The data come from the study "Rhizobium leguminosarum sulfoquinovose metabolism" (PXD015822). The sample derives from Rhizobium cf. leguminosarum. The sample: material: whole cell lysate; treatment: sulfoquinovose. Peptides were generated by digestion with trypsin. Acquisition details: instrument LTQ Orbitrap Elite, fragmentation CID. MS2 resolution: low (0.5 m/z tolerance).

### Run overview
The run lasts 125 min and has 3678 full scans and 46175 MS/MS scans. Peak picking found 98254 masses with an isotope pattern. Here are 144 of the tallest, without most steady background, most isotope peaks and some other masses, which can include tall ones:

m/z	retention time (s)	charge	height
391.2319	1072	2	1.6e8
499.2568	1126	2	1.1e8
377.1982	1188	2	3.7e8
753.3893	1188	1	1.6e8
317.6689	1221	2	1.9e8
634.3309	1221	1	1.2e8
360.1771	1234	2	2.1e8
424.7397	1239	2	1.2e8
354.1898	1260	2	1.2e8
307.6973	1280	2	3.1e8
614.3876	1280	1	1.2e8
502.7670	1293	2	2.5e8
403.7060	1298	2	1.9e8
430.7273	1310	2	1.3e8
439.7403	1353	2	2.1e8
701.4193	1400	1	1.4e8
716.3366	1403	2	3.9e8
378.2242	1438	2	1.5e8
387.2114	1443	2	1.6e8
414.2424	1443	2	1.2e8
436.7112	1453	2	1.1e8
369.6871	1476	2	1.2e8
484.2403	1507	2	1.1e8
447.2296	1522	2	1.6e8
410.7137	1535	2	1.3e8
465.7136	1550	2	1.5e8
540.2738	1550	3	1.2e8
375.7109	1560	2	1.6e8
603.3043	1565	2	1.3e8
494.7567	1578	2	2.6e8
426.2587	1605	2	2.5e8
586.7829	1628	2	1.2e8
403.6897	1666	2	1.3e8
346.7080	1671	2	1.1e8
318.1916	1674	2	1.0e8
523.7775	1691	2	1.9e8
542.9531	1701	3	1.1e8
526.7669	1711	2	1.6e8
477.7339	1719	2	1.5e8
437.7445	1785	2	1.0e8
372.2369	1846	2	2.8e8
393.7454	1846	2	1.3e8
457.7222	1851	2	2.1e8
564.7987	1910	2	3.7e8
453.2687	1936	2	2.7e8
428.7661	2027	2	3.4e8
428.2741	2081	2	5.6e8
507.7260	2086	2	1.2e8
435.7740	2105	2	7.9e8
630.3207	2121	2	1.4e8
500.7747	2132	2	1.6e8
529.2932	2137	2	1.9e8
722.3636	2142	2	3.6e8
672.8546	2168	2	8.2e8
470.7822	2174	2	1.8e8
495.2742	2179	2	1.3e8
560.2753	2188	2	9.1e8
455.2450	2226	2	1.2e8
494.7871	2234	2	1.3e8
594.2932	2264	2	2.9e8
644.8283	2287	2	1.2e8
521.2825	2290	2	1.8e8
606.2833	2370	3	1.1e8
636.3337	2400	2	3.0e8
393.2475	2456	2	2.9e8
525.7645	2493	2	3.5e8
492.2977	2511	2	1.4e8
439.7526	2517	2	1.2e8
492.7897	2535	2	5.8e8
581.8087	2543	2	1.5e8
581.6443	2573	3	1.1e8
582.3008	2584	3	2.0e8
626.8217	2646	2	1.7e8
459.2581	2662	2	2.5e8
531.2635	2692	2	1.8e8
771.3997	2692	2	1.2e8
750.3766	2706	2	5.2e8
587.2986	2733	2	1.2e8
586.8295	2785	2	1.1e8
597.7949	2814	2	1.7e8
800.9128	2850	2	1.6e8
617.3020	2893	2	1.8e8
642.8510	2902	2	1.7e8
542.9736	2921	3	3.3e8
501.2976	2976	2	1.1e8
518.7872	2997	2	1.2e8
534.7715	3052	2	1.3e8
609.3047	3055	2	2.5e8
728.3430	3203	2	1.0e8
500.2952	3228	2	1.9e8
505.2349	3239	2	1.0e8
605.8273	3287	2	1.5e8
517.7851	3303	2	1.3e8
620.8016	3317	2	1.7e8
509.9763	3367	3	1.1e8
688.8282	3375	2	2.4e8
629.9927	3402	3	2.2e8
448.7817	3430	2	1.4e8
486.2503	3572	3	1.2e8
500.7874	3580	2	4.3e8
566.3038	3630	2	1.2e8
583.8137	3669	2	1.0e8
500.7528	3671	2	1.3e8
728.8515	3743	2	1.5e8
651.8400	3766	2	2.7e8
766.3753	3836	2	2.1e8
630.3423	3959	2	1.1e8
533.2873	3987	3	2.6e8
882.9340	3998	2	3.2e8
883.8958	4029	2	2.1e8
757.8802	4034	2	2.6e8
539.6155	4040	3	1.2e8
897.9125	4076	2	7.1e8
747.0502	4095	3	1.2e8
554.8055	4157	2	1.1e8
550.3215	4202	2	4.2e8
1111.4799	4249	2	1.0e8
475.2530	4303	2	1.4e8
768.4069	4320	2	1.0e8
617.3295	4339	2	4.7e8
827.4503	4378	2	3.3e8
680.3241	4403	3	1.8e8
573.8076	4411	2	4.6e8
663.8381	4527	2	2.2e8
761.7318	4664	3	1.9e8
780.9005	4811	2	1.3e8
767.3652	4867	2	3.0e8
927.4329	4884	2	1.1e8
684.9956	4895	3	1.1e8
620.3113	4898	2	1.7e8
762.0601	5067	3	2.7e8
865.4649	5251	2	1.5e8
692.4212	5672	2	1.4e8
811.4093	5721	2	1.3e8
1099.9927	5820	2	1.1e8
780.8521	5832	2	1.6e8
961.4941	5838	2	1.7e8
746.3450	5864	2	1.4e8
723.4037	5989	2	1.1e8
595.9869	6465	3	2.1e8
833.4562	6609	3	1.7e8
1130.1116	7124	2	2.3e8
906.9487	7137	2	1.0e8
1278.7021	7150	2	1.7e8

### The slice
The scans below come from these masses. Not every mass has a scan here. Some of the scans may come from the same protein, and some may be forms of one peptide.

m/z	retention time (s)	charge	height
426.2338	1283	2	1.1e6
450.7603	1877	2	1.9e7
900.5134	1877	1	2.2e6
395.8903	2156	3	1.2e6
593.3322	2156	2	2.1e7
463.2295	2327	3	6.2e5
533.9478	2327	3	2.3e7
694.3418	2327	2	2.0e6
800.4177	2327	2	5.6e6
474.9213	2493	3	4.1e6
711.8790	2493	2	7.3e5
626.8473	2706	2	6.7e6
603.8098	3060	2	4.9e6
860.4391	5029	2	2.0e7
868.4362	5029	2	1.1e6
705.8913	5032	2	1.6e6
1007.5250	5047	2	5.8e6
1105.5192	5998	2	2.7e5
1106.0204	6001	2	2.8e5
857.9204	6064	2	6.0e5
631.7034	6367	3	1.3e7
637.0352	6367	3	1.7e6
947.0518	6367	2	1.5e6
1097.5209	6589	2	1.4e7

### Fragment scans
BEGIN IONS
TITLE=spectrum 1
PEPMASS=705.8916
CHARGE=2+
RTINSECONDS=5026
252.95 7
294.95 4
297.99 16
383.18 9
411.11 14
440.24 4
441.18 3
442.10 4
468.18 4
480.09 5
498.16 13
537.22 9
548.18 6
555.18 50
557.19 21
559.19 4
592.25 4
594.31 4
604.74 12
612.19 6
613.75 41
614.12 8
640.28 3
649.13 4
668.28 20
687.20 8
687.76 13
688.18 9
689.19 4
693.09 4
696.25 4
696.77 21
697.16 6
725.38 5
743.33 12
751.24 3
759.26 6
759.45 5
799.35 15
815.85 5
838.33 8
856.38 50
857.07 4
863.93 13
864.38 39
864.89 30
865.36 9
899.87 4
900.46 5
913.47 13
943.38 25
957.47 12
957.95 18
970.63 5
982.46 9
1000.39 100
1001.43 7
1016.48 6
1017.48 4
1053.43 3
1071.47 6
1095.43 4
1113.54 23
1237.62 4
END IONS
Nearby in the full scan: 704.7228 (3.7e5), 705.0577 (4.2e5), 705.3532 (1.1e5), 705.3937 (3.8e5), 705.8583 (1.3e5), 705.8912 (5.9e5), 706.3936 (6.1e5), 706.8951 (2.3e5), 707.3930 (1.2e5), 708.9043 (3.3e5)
Best hit: IALIGSGMIGGTLAH
Reliability: 99%
Protein: Malate dehydrogenase (mdh, B5ZSS0, Rhizobium leguminosarum)
Identified fragments:
ion	m/z
y4	441.18
y5	498.16
y6	555.18
y7	668.28
y8	799.35
y9	856.38
y10	943.38
y11	1000.39
y12	1113.54
y12++	557.19
y13++	613.75
b3	297.99
b4	411.11
b5	468.18
b7	612.19
b8	743.33
b10	913.47
b12	1071.47
y5-H2O	480.09
y11-H2O	982.46
y12-H2O	1095.43
y13-H2O++	604.74
b7-H2O	594.31
b8-H2O	725.38
b12-H2O	1053.43
b14-H2O	1237.62
a4	383.18
a5	440.24
b6-H2O or y6-H2O	537.22
y9-H2O or b9-H2O	838.33
p-H2O++	696.77
y11 M+1	1001.43

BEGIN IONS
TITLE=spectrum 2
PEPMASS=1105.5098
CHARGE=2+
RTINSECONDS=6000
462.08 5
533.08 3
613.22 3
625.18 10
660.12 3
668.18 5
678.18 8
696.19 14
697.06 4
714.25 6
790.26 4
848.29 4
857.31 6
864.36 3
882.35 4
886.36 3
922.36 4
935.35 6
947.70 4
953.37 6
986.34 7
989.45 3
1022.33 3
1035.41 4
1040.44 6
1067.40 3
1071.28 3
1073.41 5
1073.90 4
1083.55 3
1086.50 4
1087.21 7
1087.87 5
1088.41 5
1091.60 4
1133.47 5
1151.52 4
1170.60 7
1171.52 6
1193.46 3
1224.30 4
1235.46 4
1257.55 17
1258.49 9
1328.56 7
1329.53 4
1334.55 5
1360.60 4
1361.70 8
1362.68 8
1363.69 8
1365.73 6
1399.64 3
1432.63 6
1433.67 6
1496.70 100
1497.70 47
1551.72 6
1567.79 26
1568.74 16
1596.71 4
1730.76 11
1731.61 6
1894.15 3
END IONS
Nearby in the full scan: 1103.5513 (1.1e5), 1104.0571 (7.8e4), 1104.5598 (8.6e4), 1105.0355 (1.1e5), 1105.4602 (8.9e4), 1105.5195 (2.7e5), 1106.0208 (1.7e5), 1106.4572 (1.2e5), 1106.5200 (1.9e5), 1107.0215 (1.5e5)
Best hit: TGSAYYAPAASAIEM[+15.9949]AESYLK
Reliability: 90%
Protein: Malate dehydrogenase (mdh, B5ZSS0, Rhizobium leguminosarum)
Identified fragments:
ion	m/z
y7	857.31
y8	986.34
y10	1170.60
y11	1257.55
y12	1328.56
y13	1399.64
y14	1496.70
y15	1567.79
y16	1730.76
b7	714.25
b9	882.35
b10	953.37
b11	1040.44
b5-H2O	462.08
b6-H2O	625.18
b7-H2O	696.19
b9-H2O	864.36
b10-H2O	935.35
b11-H2O	1022.33
a12	1083.55
b7-H2O M+1	697.06
y10 M+1	1171.52
y11 M+1	1258.49
y12 M+1	1329.53
y14 M+1	1497.70
y15 M+1	1568.74
y16 M+1	1731.61

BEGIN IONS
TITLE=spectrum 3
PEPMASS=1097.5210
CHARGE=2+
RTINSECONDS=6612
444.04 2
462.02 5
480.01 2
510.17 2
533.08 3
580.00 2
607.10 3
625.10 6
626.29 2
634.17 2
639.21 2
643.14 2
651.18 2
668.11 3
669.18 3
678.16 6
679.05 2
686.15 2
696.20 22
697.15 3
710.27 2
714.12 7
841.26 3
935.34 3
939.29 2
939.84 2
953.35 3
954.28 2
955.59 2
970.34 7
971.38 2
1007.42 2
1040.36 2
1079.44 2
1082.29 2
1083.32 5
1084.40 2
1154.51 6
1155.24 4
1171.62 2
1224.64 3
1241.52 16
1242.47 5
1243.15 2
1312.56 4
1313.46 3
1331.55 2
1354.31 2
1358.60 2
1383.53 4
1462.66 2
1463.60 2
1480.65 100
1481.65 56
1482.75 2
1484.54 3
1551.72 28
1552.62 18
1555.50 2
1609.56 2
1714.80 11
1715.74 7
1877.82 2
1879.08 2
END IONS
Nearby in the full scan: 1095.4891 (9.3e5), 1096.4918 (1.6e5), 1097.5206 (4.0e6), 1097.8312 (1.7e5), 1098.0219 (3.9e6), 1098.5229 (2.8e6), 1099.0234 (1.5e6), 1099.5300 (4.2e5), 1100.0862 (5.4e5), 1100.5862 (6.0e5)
Against scan 2, this peptide measures about 15.98 Da lighter. The peaks in common include scan 2's b7 and b11. Moved by the same mass: scan 2's y7 to 841.26, y8 to 970.34, y10 to 1154.51, y11 to 1241.52, y12 to 1312.56.
Best hit: TGSAYYAPAASAIEMAESYLK
Reliability: 99%
Protein: Malate dehydrogenase (mdh, B5ZSS0, Rhizobium leguminosarum)
Identified fragments:
ion	m/z
y4	510.17
y5	639.21
y6	710.27
y7	841.26
y8	970.34
y10	1154.51
y11	1241.52
y12	1312.56
y13	1383.53
y14	1480.65
y15	1551.72
y16	1714.80
y17	1877.82
b6	643.14
b7	714.12
b11	1040.36
b15	1484.54
y14-H2O	1462.66
b5-H2O	462.02
b6-H2O	625.10
b7-H2O	696.20
b10-H2O	935.34
b6-H2O M+1	626.29
b7-H2O M+1	697.15
y8 M+1	971.38
y11 M+1	1242.47
y12 M+1	1313.46
y14 M+1	1481.65
y15 M+1	1552.62
y16 M+1	1715.74

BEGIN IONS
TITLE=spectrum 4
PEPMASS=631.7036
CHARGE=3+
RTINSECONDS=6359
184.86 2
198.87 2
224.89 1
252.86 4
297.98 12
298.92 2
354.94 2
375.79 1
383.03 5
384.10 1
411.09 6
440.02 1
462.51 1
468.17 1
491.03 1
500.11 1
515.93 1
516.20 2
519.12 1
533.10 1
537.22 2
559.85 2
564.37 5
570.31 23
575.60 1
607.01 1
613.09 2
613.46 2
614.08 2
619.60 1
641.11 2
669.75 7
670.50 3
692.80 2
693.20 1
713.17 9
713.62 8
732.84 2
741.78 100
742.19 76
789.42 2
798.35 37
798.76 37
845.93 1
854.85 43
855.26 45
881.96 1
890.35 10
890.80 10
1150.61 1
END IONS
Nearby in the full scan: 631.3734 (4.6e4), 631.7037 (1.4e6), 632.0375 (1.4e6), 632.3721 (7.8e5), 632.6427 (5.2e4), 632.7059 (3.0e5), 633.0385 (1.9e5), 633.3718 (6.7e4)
Relative to scan 1, this peptide measures about 482.32 Da heavier. The peaks in common include scan 1's b3 and b4. Shifted by that mass, divided by the ion's charge: scan 1's y12++ to 798.35 (y17++ here), y13++ to 855.26 (y18++ here).
Best hit: IALIGSGMIGGTLAHLAGLK
Reliability: 99%
Protein: Malate dehydrogenase (mdh, B5ZSS0, Rhizobium leguminosarum)
Identified fragments:
ion	m/z
y7++	354.94
y14++	669.75
y15++	713.17
y16++	741.78
y17++	798.35
y18++	855.26
y18+++	570.31
y19++	890.80
b2	184.86
b3	297.98
b4	411.09
y16-H2O++	732.84
a4	383.03

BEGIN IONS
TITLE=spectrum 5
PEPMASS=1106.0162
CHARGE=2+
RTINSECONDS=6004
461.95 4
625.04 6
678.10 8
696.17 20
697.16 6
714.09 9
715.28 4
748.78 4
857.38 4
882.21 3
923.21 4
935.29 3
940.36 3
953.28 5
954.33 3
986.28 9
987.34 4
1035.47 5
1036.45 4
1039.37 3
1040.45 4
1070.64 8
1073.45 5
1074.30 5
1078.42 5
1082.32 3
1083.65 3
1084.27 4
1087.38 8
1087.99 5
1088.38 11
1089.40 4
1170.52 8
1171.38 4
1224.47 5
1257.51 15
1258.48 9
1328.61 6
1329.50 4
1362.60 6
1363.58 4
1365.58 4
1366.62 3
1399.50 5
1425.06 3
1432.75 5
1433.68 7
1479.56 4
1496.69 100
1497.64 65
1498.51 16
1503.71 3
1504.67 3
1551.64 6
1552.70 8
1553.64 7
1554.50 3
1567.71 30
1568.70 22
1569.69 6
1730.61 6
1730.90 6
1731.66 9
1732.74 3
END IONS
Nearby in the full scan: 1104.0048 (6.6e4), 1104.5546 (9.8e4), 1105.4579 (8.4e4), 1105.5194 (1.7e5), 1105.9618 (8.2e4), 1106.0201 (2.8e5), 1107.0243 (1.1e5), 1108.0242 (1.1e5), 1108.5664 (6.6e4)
Best hit: TGSAYYAPAASAIEM[+15.9949]AESYLK selected as M+1
Reliability: 90%
Protein: Malate dehydrogenase (mdh, B5ZSS0, Rhizobium leguminosarum)
Identified fragments:
ion	m/z
y7	857.38
y8	986.28
y10	1170.52
y11	1257.51
y12	1328.61
y13	1399.50
y14	1496.69
y14++	748.78
y15	1567.71
y16	1730.90
b7	714.09
b9	882.21
b10	953.28
b11	1040.45
b13	1224.47
y14-NH3	1479.56
b7-H2O	696.17
b10-H2O	935.29
b7-H2O M+1	697.16
b7 M+1	715.28
b10 M+1	954.33
y8 M+1	987.34
y10 M+1	1171.38
y11 M+1	1258.48
y12 M+1	1329.50
y14 M+1	1497.64
y15 M+1	1568.70

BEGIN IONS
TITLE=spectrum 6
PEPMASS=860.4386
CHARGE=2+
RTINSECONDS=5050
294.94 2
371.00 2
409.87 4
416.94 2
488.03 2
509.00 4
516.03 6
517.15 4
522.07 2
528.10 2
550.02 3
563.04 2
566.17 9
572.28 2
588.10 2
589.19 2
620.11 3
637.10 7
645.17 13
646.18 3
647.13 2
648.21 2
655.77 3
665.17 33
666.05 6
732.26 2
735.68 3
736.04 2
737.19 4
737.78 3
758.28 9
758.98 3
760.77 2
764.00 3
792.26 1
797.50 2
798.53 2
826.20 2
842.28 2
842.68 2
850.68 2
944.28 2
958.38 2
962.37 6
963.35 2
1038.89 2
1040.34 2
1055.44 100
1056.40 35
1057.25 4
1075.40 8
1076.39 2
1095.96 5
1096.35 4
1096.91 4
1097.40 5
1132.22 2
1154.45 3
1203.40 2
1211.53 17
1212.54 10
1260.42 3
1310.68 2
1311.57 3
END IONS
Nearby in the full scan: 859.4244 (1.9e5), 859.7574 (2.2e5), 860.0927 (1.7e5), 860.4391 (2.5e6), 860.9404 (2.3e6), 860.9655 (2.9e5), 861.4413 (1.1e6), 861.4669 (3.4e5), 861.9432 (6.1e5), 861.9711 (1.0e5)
Best hit: DMYVGVPTVIGAGGVER
Reliability: 99%
Protein: Malate dehydrogenase (mdh, B5ZSS0, Rhizobium leguminosarum)
Identified fragments:
ion	m/z
y5	517.15
y6	588.10
y7	645.17
y8	758.28
y11	1055.44
y12	1154.45
y13	1211.53
y14	1310.68
y14++	655.77
b3	409.87
b4	509.00
b5	566.17
b6	665.17
b9	962.37
b10	1075.40
b12	1203.40
b13	1260.42
b9-H2O	944.28
a6	637.10
y7 M+1	646.18
b6 M+1	666.05
b9 M+1	963.35
y11 M+1	1056.40
b10 M+1	1076.39
y13 M+1	1212.54

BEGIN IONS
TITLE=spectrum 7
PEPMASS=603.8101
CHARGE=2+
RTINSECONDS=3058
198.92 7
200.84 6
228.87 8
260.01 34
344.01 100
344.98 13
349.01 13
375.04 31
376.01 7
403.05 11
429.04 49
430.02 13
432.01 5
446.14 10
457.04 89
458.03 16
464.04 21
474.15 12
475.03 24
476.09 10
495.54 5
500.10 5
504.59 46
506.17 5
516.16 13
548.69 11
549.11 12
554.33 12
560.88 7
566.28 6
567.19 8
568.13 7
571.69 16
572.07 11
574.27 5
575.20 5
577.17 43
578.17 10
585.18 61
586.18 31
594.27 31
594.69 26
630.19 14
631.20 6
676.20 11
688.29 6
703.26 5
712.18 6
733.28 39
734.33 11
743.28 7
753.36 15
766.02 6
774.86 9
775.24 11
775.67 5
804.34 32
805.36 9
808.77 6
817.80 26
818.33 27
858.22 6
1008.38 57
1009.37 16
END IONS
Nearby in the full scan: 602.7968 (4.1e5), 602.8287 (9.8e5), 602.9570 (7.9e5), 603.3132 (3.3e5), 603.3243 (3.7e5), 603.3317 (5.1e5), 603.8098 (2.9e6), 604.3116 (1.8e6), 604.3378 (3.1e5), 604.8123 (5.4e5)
Best hit: VVGM[+15.9949]AGVLDSSR
Reliability: 99%
Protein: Malate dehydrogenase (mdh, B5ZSS0, Rhizobium leguminosarum)
Identified fragments:
ion	m/z
y3	349.01
y4	464.04
y5	577.17
y6	676.20
y7	733.28
y8	804.34
y10	1008.38
y10++	504.59
y11++	554.33
b2	198.92
b4	403.05
b5	474.15
b7	630.19
b8	743.28
b9	858.22
a5 or y4-H2O	446.14
p-H2O++	594.69
y5 M+1	578.17
b7 M+1	631.20
y7 M+1	734.33
y8 M+1	805.36
y10 M+1	1009.37

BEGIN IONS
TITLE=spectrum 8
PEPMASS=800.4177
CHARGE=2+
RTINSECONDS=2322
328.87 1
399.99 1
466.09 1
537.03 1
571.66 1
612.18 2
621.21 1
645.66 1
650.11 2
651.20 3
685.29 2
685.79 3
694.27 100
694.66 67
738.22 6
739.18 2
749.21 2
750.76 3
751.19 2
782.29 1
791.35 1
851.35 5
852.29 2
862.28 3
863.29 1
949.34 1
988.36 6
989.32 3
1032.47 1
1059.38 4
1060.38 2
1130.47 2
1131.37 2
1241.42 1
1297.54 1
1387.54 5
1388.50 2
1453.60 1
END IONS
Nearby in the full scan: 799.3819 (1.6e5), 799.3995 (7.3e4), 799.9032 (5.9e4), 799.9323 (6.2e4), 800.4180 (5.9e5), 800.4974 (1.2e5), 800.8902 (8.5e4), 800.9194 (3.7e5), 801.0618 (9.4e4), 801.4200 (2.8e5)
Best hit: VLPC[+57.0215]AAHLSGQYGVK
Reliability: 99%
Protein: Malate dehydrogenase (mdh, B5ZSS0, Rhizobium leguminosarum)
Identified fragments:
ion	m/z
y4	466.09
y6	651.20
y7	738.22
y8	851.35
y10	1059.38
y11	1130.47
y13	1387.54
y13++	694.27
y14++	750.76
b6	612.18
b7	749.21
b8	862.28
b9	949.34
b12	1297.54
b14	1453.60
y13-H2O++	685.29
y7 M+1	739.18
y8 M+1	852.29
b8 M+1	863.29
y10 M+1	1060.38
y11 M+1	1131.37
y13 M+1	1388.50

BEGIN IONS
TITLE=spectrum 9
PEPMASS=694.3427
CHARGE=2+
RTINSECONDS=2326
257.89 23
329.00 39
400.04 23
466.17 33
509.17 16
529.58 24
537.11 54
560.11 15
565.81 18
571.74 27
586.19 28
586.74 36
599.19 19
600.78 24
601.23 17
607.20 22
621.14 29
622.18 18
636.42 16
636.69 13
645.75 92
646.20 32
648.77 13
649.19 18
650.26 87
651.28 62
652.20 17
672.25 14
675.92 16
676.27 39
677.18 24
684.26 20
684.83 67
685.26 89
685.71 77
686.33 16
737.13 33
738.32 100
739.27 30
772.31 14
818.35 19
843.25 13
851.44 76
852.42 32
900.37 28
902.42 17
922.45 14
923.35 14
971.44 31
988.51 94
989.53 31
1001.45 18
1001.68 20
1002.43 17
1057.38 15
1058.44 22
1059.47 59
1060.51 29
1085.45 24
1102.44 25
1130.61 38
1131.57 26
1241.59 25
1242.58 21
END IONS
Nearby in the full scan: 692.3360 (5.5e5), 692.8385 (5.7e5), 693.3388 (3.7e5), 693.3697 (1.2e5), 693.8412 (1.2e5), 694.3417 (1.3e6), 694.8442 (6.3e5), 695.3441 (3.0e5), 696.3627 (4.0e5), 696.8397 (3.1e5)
Relative to scan 8, this peptide measures about 212.15 Da lighter. The two peak together, so the shorter may have broken off the longer in the ion source. Recurring here: that scan's y4, y6, y7, y8, y10 and y11. Shifted by that mass: scan 8's b6 to 400.04 (b4 here), b7 to 537.11 (b5 here), b8 to 650.26 (b6 here), b9 to 737.13 (b7 here), b12 to 1085.45 (b10 here).
Best hit: PC[+57.0215]AAHLSGQYGVK
Reliability: 99%
Protein: Malate dehydrogenase (mdh, B5ZSS0, Rhizobium leguminosarum)
Identified fragments:
ion	m/z
y4	466.17
y6	651.28
y7	738.32
y8	851.44
y9	988.51
y10	1059.47
y11	1130.61
y11++	565.81
y12++	645.75
b2	257.89
b3	329.00
b4	400.04
b5	537.11
b6	650.26
b7	737.13
b9	922.45
b10	1085.45
b11++	571.74
b12	1241.59
a5	509.17
a10	1057.38
p-H2O++	685.26
y6 M+1	652.20
y7 M+1	739.27
y8 M+1	852.42
y9 M+1	989.53
y10 M+1	1060.51
y11 M+1	1131.57
b12 M+1	1242.58

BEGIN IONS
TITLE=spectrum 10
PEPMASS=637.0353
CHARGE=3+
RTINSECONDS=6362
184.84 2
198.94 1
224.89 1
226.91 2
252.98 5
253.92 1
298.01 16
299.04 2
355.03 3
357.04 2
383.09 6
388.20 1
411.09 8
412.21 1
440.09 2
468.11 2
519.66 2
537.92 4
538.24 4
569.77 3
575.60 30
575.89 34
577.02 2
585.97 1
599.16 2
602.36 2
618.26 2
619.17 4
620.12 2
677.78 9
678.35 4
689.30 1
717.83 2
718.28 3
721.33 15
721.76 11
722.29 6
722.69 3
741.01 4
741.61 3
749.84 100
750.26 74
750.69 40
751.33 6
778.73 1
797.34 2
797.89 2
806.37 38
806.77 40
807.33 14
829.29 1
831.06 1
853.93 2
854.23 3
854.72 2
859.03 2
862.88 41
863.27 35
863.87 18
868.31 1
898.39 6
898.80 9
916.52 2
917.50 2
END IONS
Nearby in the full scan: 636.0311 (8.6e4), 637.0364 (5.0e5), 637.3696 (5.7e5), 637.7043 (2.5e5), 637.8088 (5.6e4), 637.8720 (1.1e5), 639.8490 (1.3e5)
Relative to scan 4, this peptide measures about 16.00 Da heavier. The peaks in common include scan 4's b3 and b4. Shifted by that mass, divided by the ion's charge: scan 4's y14++ to 677.78, y15++ to 721.33, y16++ to 749.84, y17++ to 806.77, y18++ to 862.88.
Best hit: IALIGSGM[+15.9949]IGGTLAHLAGLK
Reliability: 99%
Protein: Malate dehydrogenase (mdh, B5ZSS0, Rhizobium leguminosarum)
Identified fragments:
ion	m/z
y14++	677.78
y15++	721.33
y16++	749.84
y17++	806.77
y18++	862.88
y19++	898.80
b3	298.01
b4	411.09
y12++ or y18+++	575.60
b4 M+1	412.21

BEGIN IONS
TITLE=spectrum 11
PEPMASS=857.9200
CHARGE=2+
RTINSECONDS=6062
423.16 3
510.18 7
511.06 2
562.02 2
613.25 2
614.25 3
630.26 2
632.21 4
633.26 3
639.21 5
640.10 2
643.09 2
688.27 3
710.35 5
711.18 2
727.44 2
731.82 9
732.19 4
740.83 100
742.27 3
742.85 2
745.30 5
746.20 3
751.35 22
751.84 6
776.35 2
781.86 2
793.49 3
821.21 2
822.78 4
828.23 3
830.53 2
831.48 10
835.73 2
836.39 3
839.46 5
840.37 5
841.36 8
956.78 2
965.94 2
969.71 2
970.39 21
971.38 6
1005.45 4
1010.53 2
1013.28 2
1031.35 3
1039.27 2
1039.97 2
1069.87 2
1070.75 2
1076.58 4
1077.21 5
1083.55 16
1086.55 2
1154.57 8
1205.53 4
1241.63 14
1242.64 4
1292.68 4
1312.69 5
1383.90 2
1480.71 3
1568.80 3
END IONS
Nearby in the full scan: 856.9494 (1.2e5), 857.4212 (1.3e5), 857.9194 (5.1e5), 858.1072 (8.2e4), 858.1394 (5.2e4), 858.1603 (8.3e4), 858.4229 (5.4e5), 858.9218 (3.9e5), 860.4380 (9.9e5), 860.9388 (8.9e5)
Compared with scan 3, the neutral mass is about 479.20 Da lighter. The peaks in common include that scan's y5, y6, y7, y8, y10, y11, y12 and y14. Shifted by that mass: scan 3's b15 to 1005.45 (b10 here).
Best hit: YAPAASAIEMAESYLK
Reliability: 99%
Protein: Malate dehydrogenase (mdh, B5ZSS0, Rhizobium leguminosarum)
Identified fragments:
ion	m/z
y3	423.16
y4	510.18
y5	639.21
y6	710.35
y7	841.36
y8	970.39
y9	1083.55
y10	1154.57
y11	1241.63
y12	1312.69
y14	1480.71
y14++	740.83
y15++	776.35
b7	632.21
b8	745.30
b10	1005.45
b11	1076.58
b12	1205.53
b13	1292.68
b15	1568.80
y14-H2O++	731.82
b7-H2O	614.25
b8-H2O	727.44
y4 M+1	511.06
y5 M+1	640.10
y6 M+1	711.18
b8 M+1	746.20
y8 M+1	971.38
y11 M+1	1242.64

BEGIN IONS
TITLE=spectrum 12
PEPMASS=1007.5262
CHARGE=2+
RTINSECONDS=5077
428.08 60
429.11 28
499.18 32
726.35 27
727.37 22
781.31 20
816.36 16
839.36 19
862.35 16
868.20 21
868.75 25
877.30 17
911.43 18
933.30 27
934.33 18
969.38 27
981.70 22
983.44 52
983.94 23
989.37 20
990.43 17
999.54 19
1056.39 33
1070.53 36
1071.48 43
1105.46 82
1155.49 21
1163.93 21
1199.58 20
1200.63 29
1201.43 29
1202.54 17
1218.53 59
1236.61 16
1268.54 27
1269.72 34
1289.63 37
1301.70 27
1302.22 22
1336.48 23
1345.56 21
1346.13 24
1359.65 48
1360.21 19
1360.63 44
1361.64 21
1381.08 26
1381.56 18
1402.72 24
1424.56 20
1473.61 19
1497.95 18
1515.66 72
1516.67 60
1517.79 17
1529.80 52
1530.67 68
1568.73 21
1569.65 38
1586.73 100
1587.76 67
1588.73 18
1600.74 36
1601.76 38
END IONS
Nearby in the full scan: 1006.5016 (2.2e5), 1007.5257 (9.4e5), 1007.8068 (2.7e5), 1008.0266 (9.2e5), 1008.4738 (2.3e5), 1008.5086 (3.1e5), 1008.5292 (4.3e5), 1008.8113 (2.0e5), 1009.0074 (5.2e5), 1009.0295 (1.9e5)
Best hit: SVGAVAGLC[+57.0215]EAC[+57.0215]INIAPALK
Reliability: 99%
Protein: Malate dehydrogenase (mdh, B5ZSS0, Rhizobium leguminosarum)
Identified fragments:
ion	m/z
y4	428.08
y5	499.18
y7	726.35
y8	839.36
y9	999.54
y10	1070.53
y11	1199.58
y12	1359.65
y14	1529.80
y15	1600.74
b14	1402.72
b15	1515.66
b16	1586.73
b16-H2O	1568.73
b16-NH3	1569.65
b15 M+1	1516.67
b16 M+1	1587.76
y15 M+1	1601.76

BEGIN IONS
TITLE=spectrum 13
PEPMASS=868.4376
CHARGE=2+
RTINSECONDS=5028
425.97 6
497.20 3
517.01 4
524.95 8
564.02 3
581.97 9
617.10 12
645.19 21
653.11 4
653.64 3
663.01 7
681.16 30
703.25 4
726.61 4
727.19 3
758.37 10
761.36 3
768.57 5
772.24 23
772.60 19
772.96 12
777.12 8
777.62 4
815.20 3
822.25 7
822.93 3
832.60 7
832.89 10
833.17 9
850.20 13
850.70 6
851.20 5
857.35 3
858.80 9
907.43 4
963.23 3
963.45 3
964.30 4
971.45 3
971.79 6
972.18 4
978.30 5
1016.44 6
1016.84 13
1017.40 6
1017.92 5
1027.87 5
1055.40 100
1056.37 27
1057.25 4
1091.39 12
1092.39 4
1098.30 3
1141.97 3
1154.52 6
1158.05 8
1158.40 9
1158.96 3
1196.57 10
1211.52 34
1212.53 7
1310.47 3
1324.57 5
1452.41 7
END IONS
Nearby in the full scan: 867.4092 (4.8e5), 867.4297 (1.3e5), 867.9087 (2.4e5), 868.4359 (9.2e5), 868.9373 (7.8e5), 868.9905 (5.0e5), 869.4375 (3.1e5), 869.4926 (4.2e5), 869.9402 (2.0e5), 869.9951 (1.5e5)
Against scan 6, the neutral mass is about 16.00 Da heavier. Shared peaks include that scan's y5, y7, y8, y11, y12 and y13. Moved by the same mass: scan 6's b3 to 425.97, b4 to 524.95, b5 to 581.97, b6 to 681.16, b9 to 978.30.
Best hit: DM[+15.9949]YVGVPTVIGAGGVER
Reliability: 99%
Protein: Malate dehydrogenase (mdh, B5ZSS0, Rhizobium leguminosarum)
Identified fragments:
ion	m/z
y5	517.01
y7	645.19
y8	758.37
y9	857.35
y11	1055.40
y12	1154.52
y13	1211.52
b3	425.97
b4	524.95
b5	581.97
b6	681.16
b9	978.30
b10	1091.39
b5-H2O	564.02
a4	497.20
a6	653.11
y11 M+1	1056.37
b10 M+1	1092.39
y13 M+1	1212.53

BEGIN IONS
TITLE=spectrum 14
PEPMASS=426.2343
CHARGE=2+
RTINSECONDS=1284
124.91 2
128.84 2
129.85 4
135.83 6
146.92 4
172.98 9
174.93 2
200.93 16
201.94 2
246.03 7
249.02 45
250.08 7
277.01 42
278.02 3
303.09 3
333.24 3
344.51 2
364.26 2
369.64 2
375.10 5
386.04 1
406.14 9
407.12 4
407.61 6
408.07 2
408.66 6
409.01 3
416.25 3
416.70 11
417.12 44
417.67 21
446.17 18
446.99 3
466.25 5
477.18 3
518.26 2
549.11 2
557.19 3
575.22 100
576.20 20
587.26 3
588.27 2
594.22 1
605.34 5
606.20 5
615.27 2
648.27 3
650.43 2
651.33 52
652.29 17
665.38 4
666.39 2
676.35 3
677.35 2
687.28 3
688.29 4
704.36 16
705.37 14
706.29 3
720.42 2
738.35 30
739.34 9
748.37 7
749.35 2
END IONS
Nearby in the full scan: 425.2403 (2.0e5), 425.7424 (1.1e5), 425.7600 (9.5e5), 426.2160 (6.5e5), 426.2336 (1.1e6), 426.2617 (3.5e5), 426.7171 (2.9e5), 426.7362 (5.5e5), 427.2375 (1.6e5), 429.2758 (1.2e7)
Relative to scan 9, the neutral mass is about 536.22 Da lighter. Recurring here: that scan's y4, y6 and y7. Moved by the same mass: that scan's b7 to 200.93 (b2 here).
Best hit: LSGQYGVK
Reliability: 99%
Protein: Malate dehydrogenase (mdh, B5ZSS0, Rhizobium leguminosarum)
Identified fragments:
ion	m/z
y1	146.92
y2	246.03
y3	303.09
y4	466.25
y6	651.33
y7	738.35
b2	200.93
b6	606.20
b7-H2O	687.28
b7-NH3	688.29
a2	172.98
p-H2O++	417.12
y6 M+1	652.29
y7 M+1	739.34

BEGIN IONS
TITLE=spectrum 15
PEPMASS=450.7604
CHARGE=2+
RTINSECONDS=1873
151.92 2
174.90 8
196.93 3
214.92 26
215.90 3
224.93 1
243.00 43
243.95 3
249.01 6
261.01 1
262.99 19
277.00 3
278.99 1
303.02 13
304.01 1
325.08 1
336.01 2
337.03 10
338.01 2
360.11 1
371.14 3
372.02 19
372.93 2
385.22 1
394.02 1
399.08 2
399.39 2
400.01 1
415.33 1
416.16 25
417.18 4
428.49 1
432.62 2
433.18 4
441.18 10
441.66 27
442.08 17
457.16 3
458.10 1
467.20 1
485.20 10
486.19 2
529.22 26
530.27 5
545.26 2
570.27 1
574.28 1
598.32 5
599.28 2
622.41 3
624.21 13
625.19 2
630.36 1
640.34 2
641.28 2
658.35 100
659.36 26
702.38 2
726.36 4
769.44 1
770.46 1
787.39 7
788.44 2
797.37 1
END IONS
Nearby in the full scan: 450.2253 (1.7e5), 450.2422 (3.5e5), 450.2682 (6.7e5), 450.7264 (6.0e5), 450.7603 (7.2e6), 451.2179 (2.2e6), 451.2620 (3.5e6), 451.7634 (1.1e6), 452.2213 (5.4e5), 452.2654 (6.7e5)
Best hit: LEEIIQR
Reliability: 98%
Protein: Malate dehydrogenase (mdh, B5ZSS0, Rhizobium leguminosarum)
Identified fragments:
ion	m/z
y1	174.90
y2	303.02
y3	416.16
y4	529.22
y5	658.35
y6	787.39
b2	243.00
b3	372.02
b4	485.20
b5	598.32
b6	726.36
y5-H2O	640.34
a2	214.92
a4	457.16
p-H2O++	441.66
b3 M+1	372.93
y3 M+1	417.18
b4 M+1	486.19
y4 M+1	530.27
b5 M+1	599.28
y5 M+1	659.36
y6 M+1	788.44

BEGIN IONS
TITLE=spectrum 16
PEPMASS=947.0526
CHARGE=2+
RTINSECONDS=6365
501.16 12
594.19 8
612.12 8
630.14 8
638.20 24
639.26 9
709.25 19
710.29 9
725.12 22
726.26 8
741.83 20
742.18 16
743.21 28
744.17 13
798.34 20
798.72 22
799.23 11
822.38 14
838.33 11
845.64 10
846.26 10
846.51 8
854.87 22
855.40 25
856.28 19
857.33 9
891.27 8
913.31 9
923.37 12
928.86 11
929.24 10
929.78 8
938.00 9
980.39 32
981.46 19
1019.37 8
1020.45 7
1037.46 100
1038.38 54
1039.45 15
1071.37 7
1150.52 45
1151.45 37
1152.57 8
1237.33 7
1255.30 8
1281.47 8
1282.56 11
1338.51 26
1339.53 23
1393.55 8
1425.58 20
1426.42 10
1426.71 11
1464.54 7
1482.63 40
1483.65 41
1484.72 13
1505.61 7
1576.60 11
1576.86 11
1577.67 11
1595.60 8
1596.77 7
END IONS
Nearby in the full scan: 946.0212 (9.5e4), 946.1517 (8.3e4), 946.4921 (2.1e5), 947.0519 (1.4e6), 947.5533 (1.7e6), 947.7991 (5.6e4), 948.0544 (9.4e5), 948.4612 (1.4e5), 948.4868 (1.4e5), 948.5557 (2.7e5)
The same neutral mass as scan 4, in a different charge state and at about the same time. The peaks in common include that scan's y16++, y17++ and y18++.
Best hit: IALIGSGMIGGTLAHLAGLK
Reliability: 99%
Protein: Malate dehydrogenase (mdh, B5ZSS0, Rhizobium leguminosarum)
Identified fragments:
ion	m/z
y5	501.16
y6	638.20
y7	709.25
y8	822.38
y9	923.37
y10	980.39
y11	1037.46
y12	1150.52
y13	1281.47
y14	1338.51
y15	1425.58
y16	1482.63
y16++	741.83
y17	1595.60
y17++	798.34
y18++	854.87
b7	612.12
b8	743.21
b9	856.28
b10	913.31
b12	1071.37
b16	1505.61
b17	1576.60
y11-H2O	1019.37
y16-H2O	1464.54
b7-H2O	594.19
b8-H2O	725.12
b9-H2O	838.33
p-H2O++	938.00
y6 M+1	639.26
y7 M+1	710.29
b8-H2O M+1	726.26
b8 M+1	744.17
b9 M+1	857.33
y10 M+1	981.46
y11 M+1	1038.38
y12 M+1	1151.45
y14 M+1	1339.53
y15 M+1	1426.42
y16 M+1	1483.65
y17 M+1	1596.77

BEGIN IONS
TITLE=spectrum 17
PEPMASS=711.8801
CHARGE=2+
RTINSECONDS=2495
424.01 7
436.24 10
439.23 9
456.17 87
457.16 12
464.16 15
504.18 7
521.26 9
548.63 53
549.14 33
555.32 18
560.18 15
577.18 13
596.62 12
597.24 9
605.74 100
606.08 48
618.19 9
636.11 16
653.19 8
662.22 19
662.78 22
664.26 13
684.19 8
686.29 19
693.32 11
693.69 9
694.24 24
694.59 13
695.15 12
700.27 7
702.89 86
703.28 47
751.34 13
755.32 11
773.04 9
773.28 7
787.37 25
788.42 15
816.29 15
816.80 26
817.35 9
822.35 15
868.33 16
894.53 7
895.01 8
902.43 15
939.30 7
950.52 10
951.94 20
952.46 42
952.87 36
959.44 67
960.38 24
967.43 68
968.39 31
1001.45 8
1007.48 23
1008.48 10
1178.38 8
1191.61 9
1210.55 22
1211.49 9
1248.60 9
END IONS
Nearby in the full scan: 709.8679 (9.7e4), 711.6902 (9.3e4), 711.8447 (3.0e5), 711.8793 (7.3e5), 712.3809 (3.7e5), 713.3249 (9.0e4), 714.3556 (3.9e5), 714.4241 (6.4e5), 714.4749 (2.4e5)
Best hit: VLGGHGDTMVPLAR
Reliability: 99%
Protein: Malate dehydrogenase (mdh, B5ZSS0, Rhizobium leguminosarum)
Identified fragments:
ion	m/z
y4	456.17
y5	555.32
y6	686.29
y7	787.37
y8	902.43
y9	959.44
y10++	548.63
y12	1210.55
y12++	605.74
b5	464.16
b6	521.26
b7	636.11
b9	868.33
b10	967.43
b13	1248.60
y4-NH3	439.23
b6-NH3	504.18
b7-H2O	618.19
a5	436.24
a10	939.30
p-H2O++	702.89
y4 M+1	457.16
y7 M+1	788.42
y9 M+1	960.38
b10 M+1	968.39
y12 M+1	1211.49

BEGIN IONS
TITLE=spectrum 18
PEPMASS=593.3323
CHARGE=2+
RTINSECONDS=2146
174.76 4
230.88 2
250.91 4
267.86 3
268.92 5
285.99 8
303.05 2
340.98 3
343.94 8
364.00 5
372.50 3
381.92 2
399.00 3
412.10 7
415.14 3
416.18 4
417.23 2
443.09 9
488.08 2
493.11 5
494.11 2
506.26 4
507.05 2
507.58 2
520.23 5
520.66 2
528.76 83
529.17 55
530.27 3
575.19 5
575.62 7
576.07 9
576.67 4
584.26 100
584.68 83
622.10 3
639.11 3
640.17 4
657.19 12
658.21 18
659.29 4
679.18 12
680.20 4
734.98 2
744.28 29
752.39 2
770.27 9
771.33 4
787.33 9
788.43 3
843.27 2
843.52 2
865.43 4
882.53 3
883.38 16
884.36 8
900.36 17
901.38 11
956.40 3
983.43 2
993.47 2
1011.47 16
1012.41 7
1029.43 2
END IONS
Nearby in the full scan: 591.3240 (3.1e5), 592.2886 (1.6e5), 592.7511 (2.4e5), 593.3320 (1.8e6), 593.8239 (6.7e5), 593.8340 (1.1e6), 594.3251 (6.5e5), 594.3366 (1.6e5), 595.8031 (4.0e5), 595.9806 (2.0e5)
Compared with scan 15, this peptide measures about 285.14 Da heavier. The peaks in common include that scan's y2, y3, y4, y5 and y6. Moved by the same mass: that scan's b3 to 657.19 (b5 here), b4 to 770.27 (b6 here), b5 to 883.38 (b7 here), b6 to 1011.47 (b8 here).
Best hit: ERLEEIIQR
Reliability: 99%
Protein: Malate dehydrogenase (mdh, B5ZSS0, Rhizobium leguminosarum)
Identified fragments:
ion	m/z
y2	303.05
y3	416.18
y4	529.17
y5	658.21
y6	787.33
y7	900.36
y8++	528.76
b5	657.19
b6	770.27
b7	883.38
b8	1011.47
b2-NH3	268.92
b5-H2O	639.11
b7-H2O	865.43
b8-H2O	993.47
a8	983.43
p-H2O++	584.26
y4 M+1	530.27
y5 M+1	659.29
b6 M+1	771.33
y6 M+1	788.43
b7 M+1	884.36
y7 M+1	901.38
b8 M+1	1012.41

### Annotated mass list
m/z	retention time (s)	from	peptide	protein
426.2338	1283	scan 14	LSGQYGVK	mdh
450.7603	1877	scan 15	LEEIIQR	mdh
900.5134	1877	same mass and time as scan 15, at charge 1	LEEIIQR	mdh
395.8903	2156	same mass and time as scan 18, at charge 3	ERLEEIIQR	mdh
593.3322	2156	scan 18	ERLEEIIQR	mdh
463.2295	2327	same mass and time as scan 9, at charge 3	PC[+57.0215]AAHLSGQYGVK	mdh
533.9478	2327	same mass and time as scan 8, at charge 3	VLPC[+57.0215]AAHLSGQYGVK	mdh
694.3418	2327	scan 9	PC[+57.0215]AAHLSGQYGVK	mdh
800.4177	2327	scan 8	VLPC[+57.0215]AAHLSGQYGVK	mdh
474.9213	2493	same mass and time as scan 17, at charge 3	VLGGHGDTMVPLAR	mdh
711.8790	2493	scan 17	VLGGHGDTMVPLAR	mdh
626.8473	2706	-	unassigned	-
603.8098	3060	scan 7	VVGM[+15.9949]AGVLDSSR	mdh
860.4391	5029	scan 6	DMYVGVPTVIGAGGVER	mdh
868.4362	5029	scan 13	DM[+15.9949]YVGVPTVIGAGGVER	mdh
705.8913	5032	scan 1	IALIGSGMIGGTLAH	mdh
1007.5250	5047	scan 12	SVGAVAGLC[+57.0215]EAC[+57.0215]INIAPALK	mdh
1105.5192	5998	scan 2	TGSAYYAPAASAIEM[+15.9949]AESYLK	mdh
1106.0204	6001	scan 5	TGSAYYAPAASAIEM[+15.9949]AESYLK selected as M+1	mdh
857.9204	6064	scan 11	YAPAASAIEMAESYLK	mdh
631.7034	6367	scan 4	IALIGSGMIGGTLAHLAGLK	mdh
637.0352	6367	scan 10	IALIGSGM[+15.9949]IGGTLAHLAGLK	mdh
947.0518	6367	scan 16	IALIGSGMIGGTLAHLAGLK	mdh
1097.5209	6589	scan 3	TGSAYYAPAASAIEMAESYLK	mdh

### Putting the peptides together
- Scans 1, 2, 3, 4, 5, 6, 7, 8, 9, 10, 11, 12, 13, 14, 15, 16, 17 and 18: 13 peptides of Malate dehydrogenase (mdh, B5ZSS0, Rhizobium leguminosarum). These scans cover residues 6-25, 141-152, 172-185, 206-214, 228-248, 253-284 and 301-320 of its 320 residues.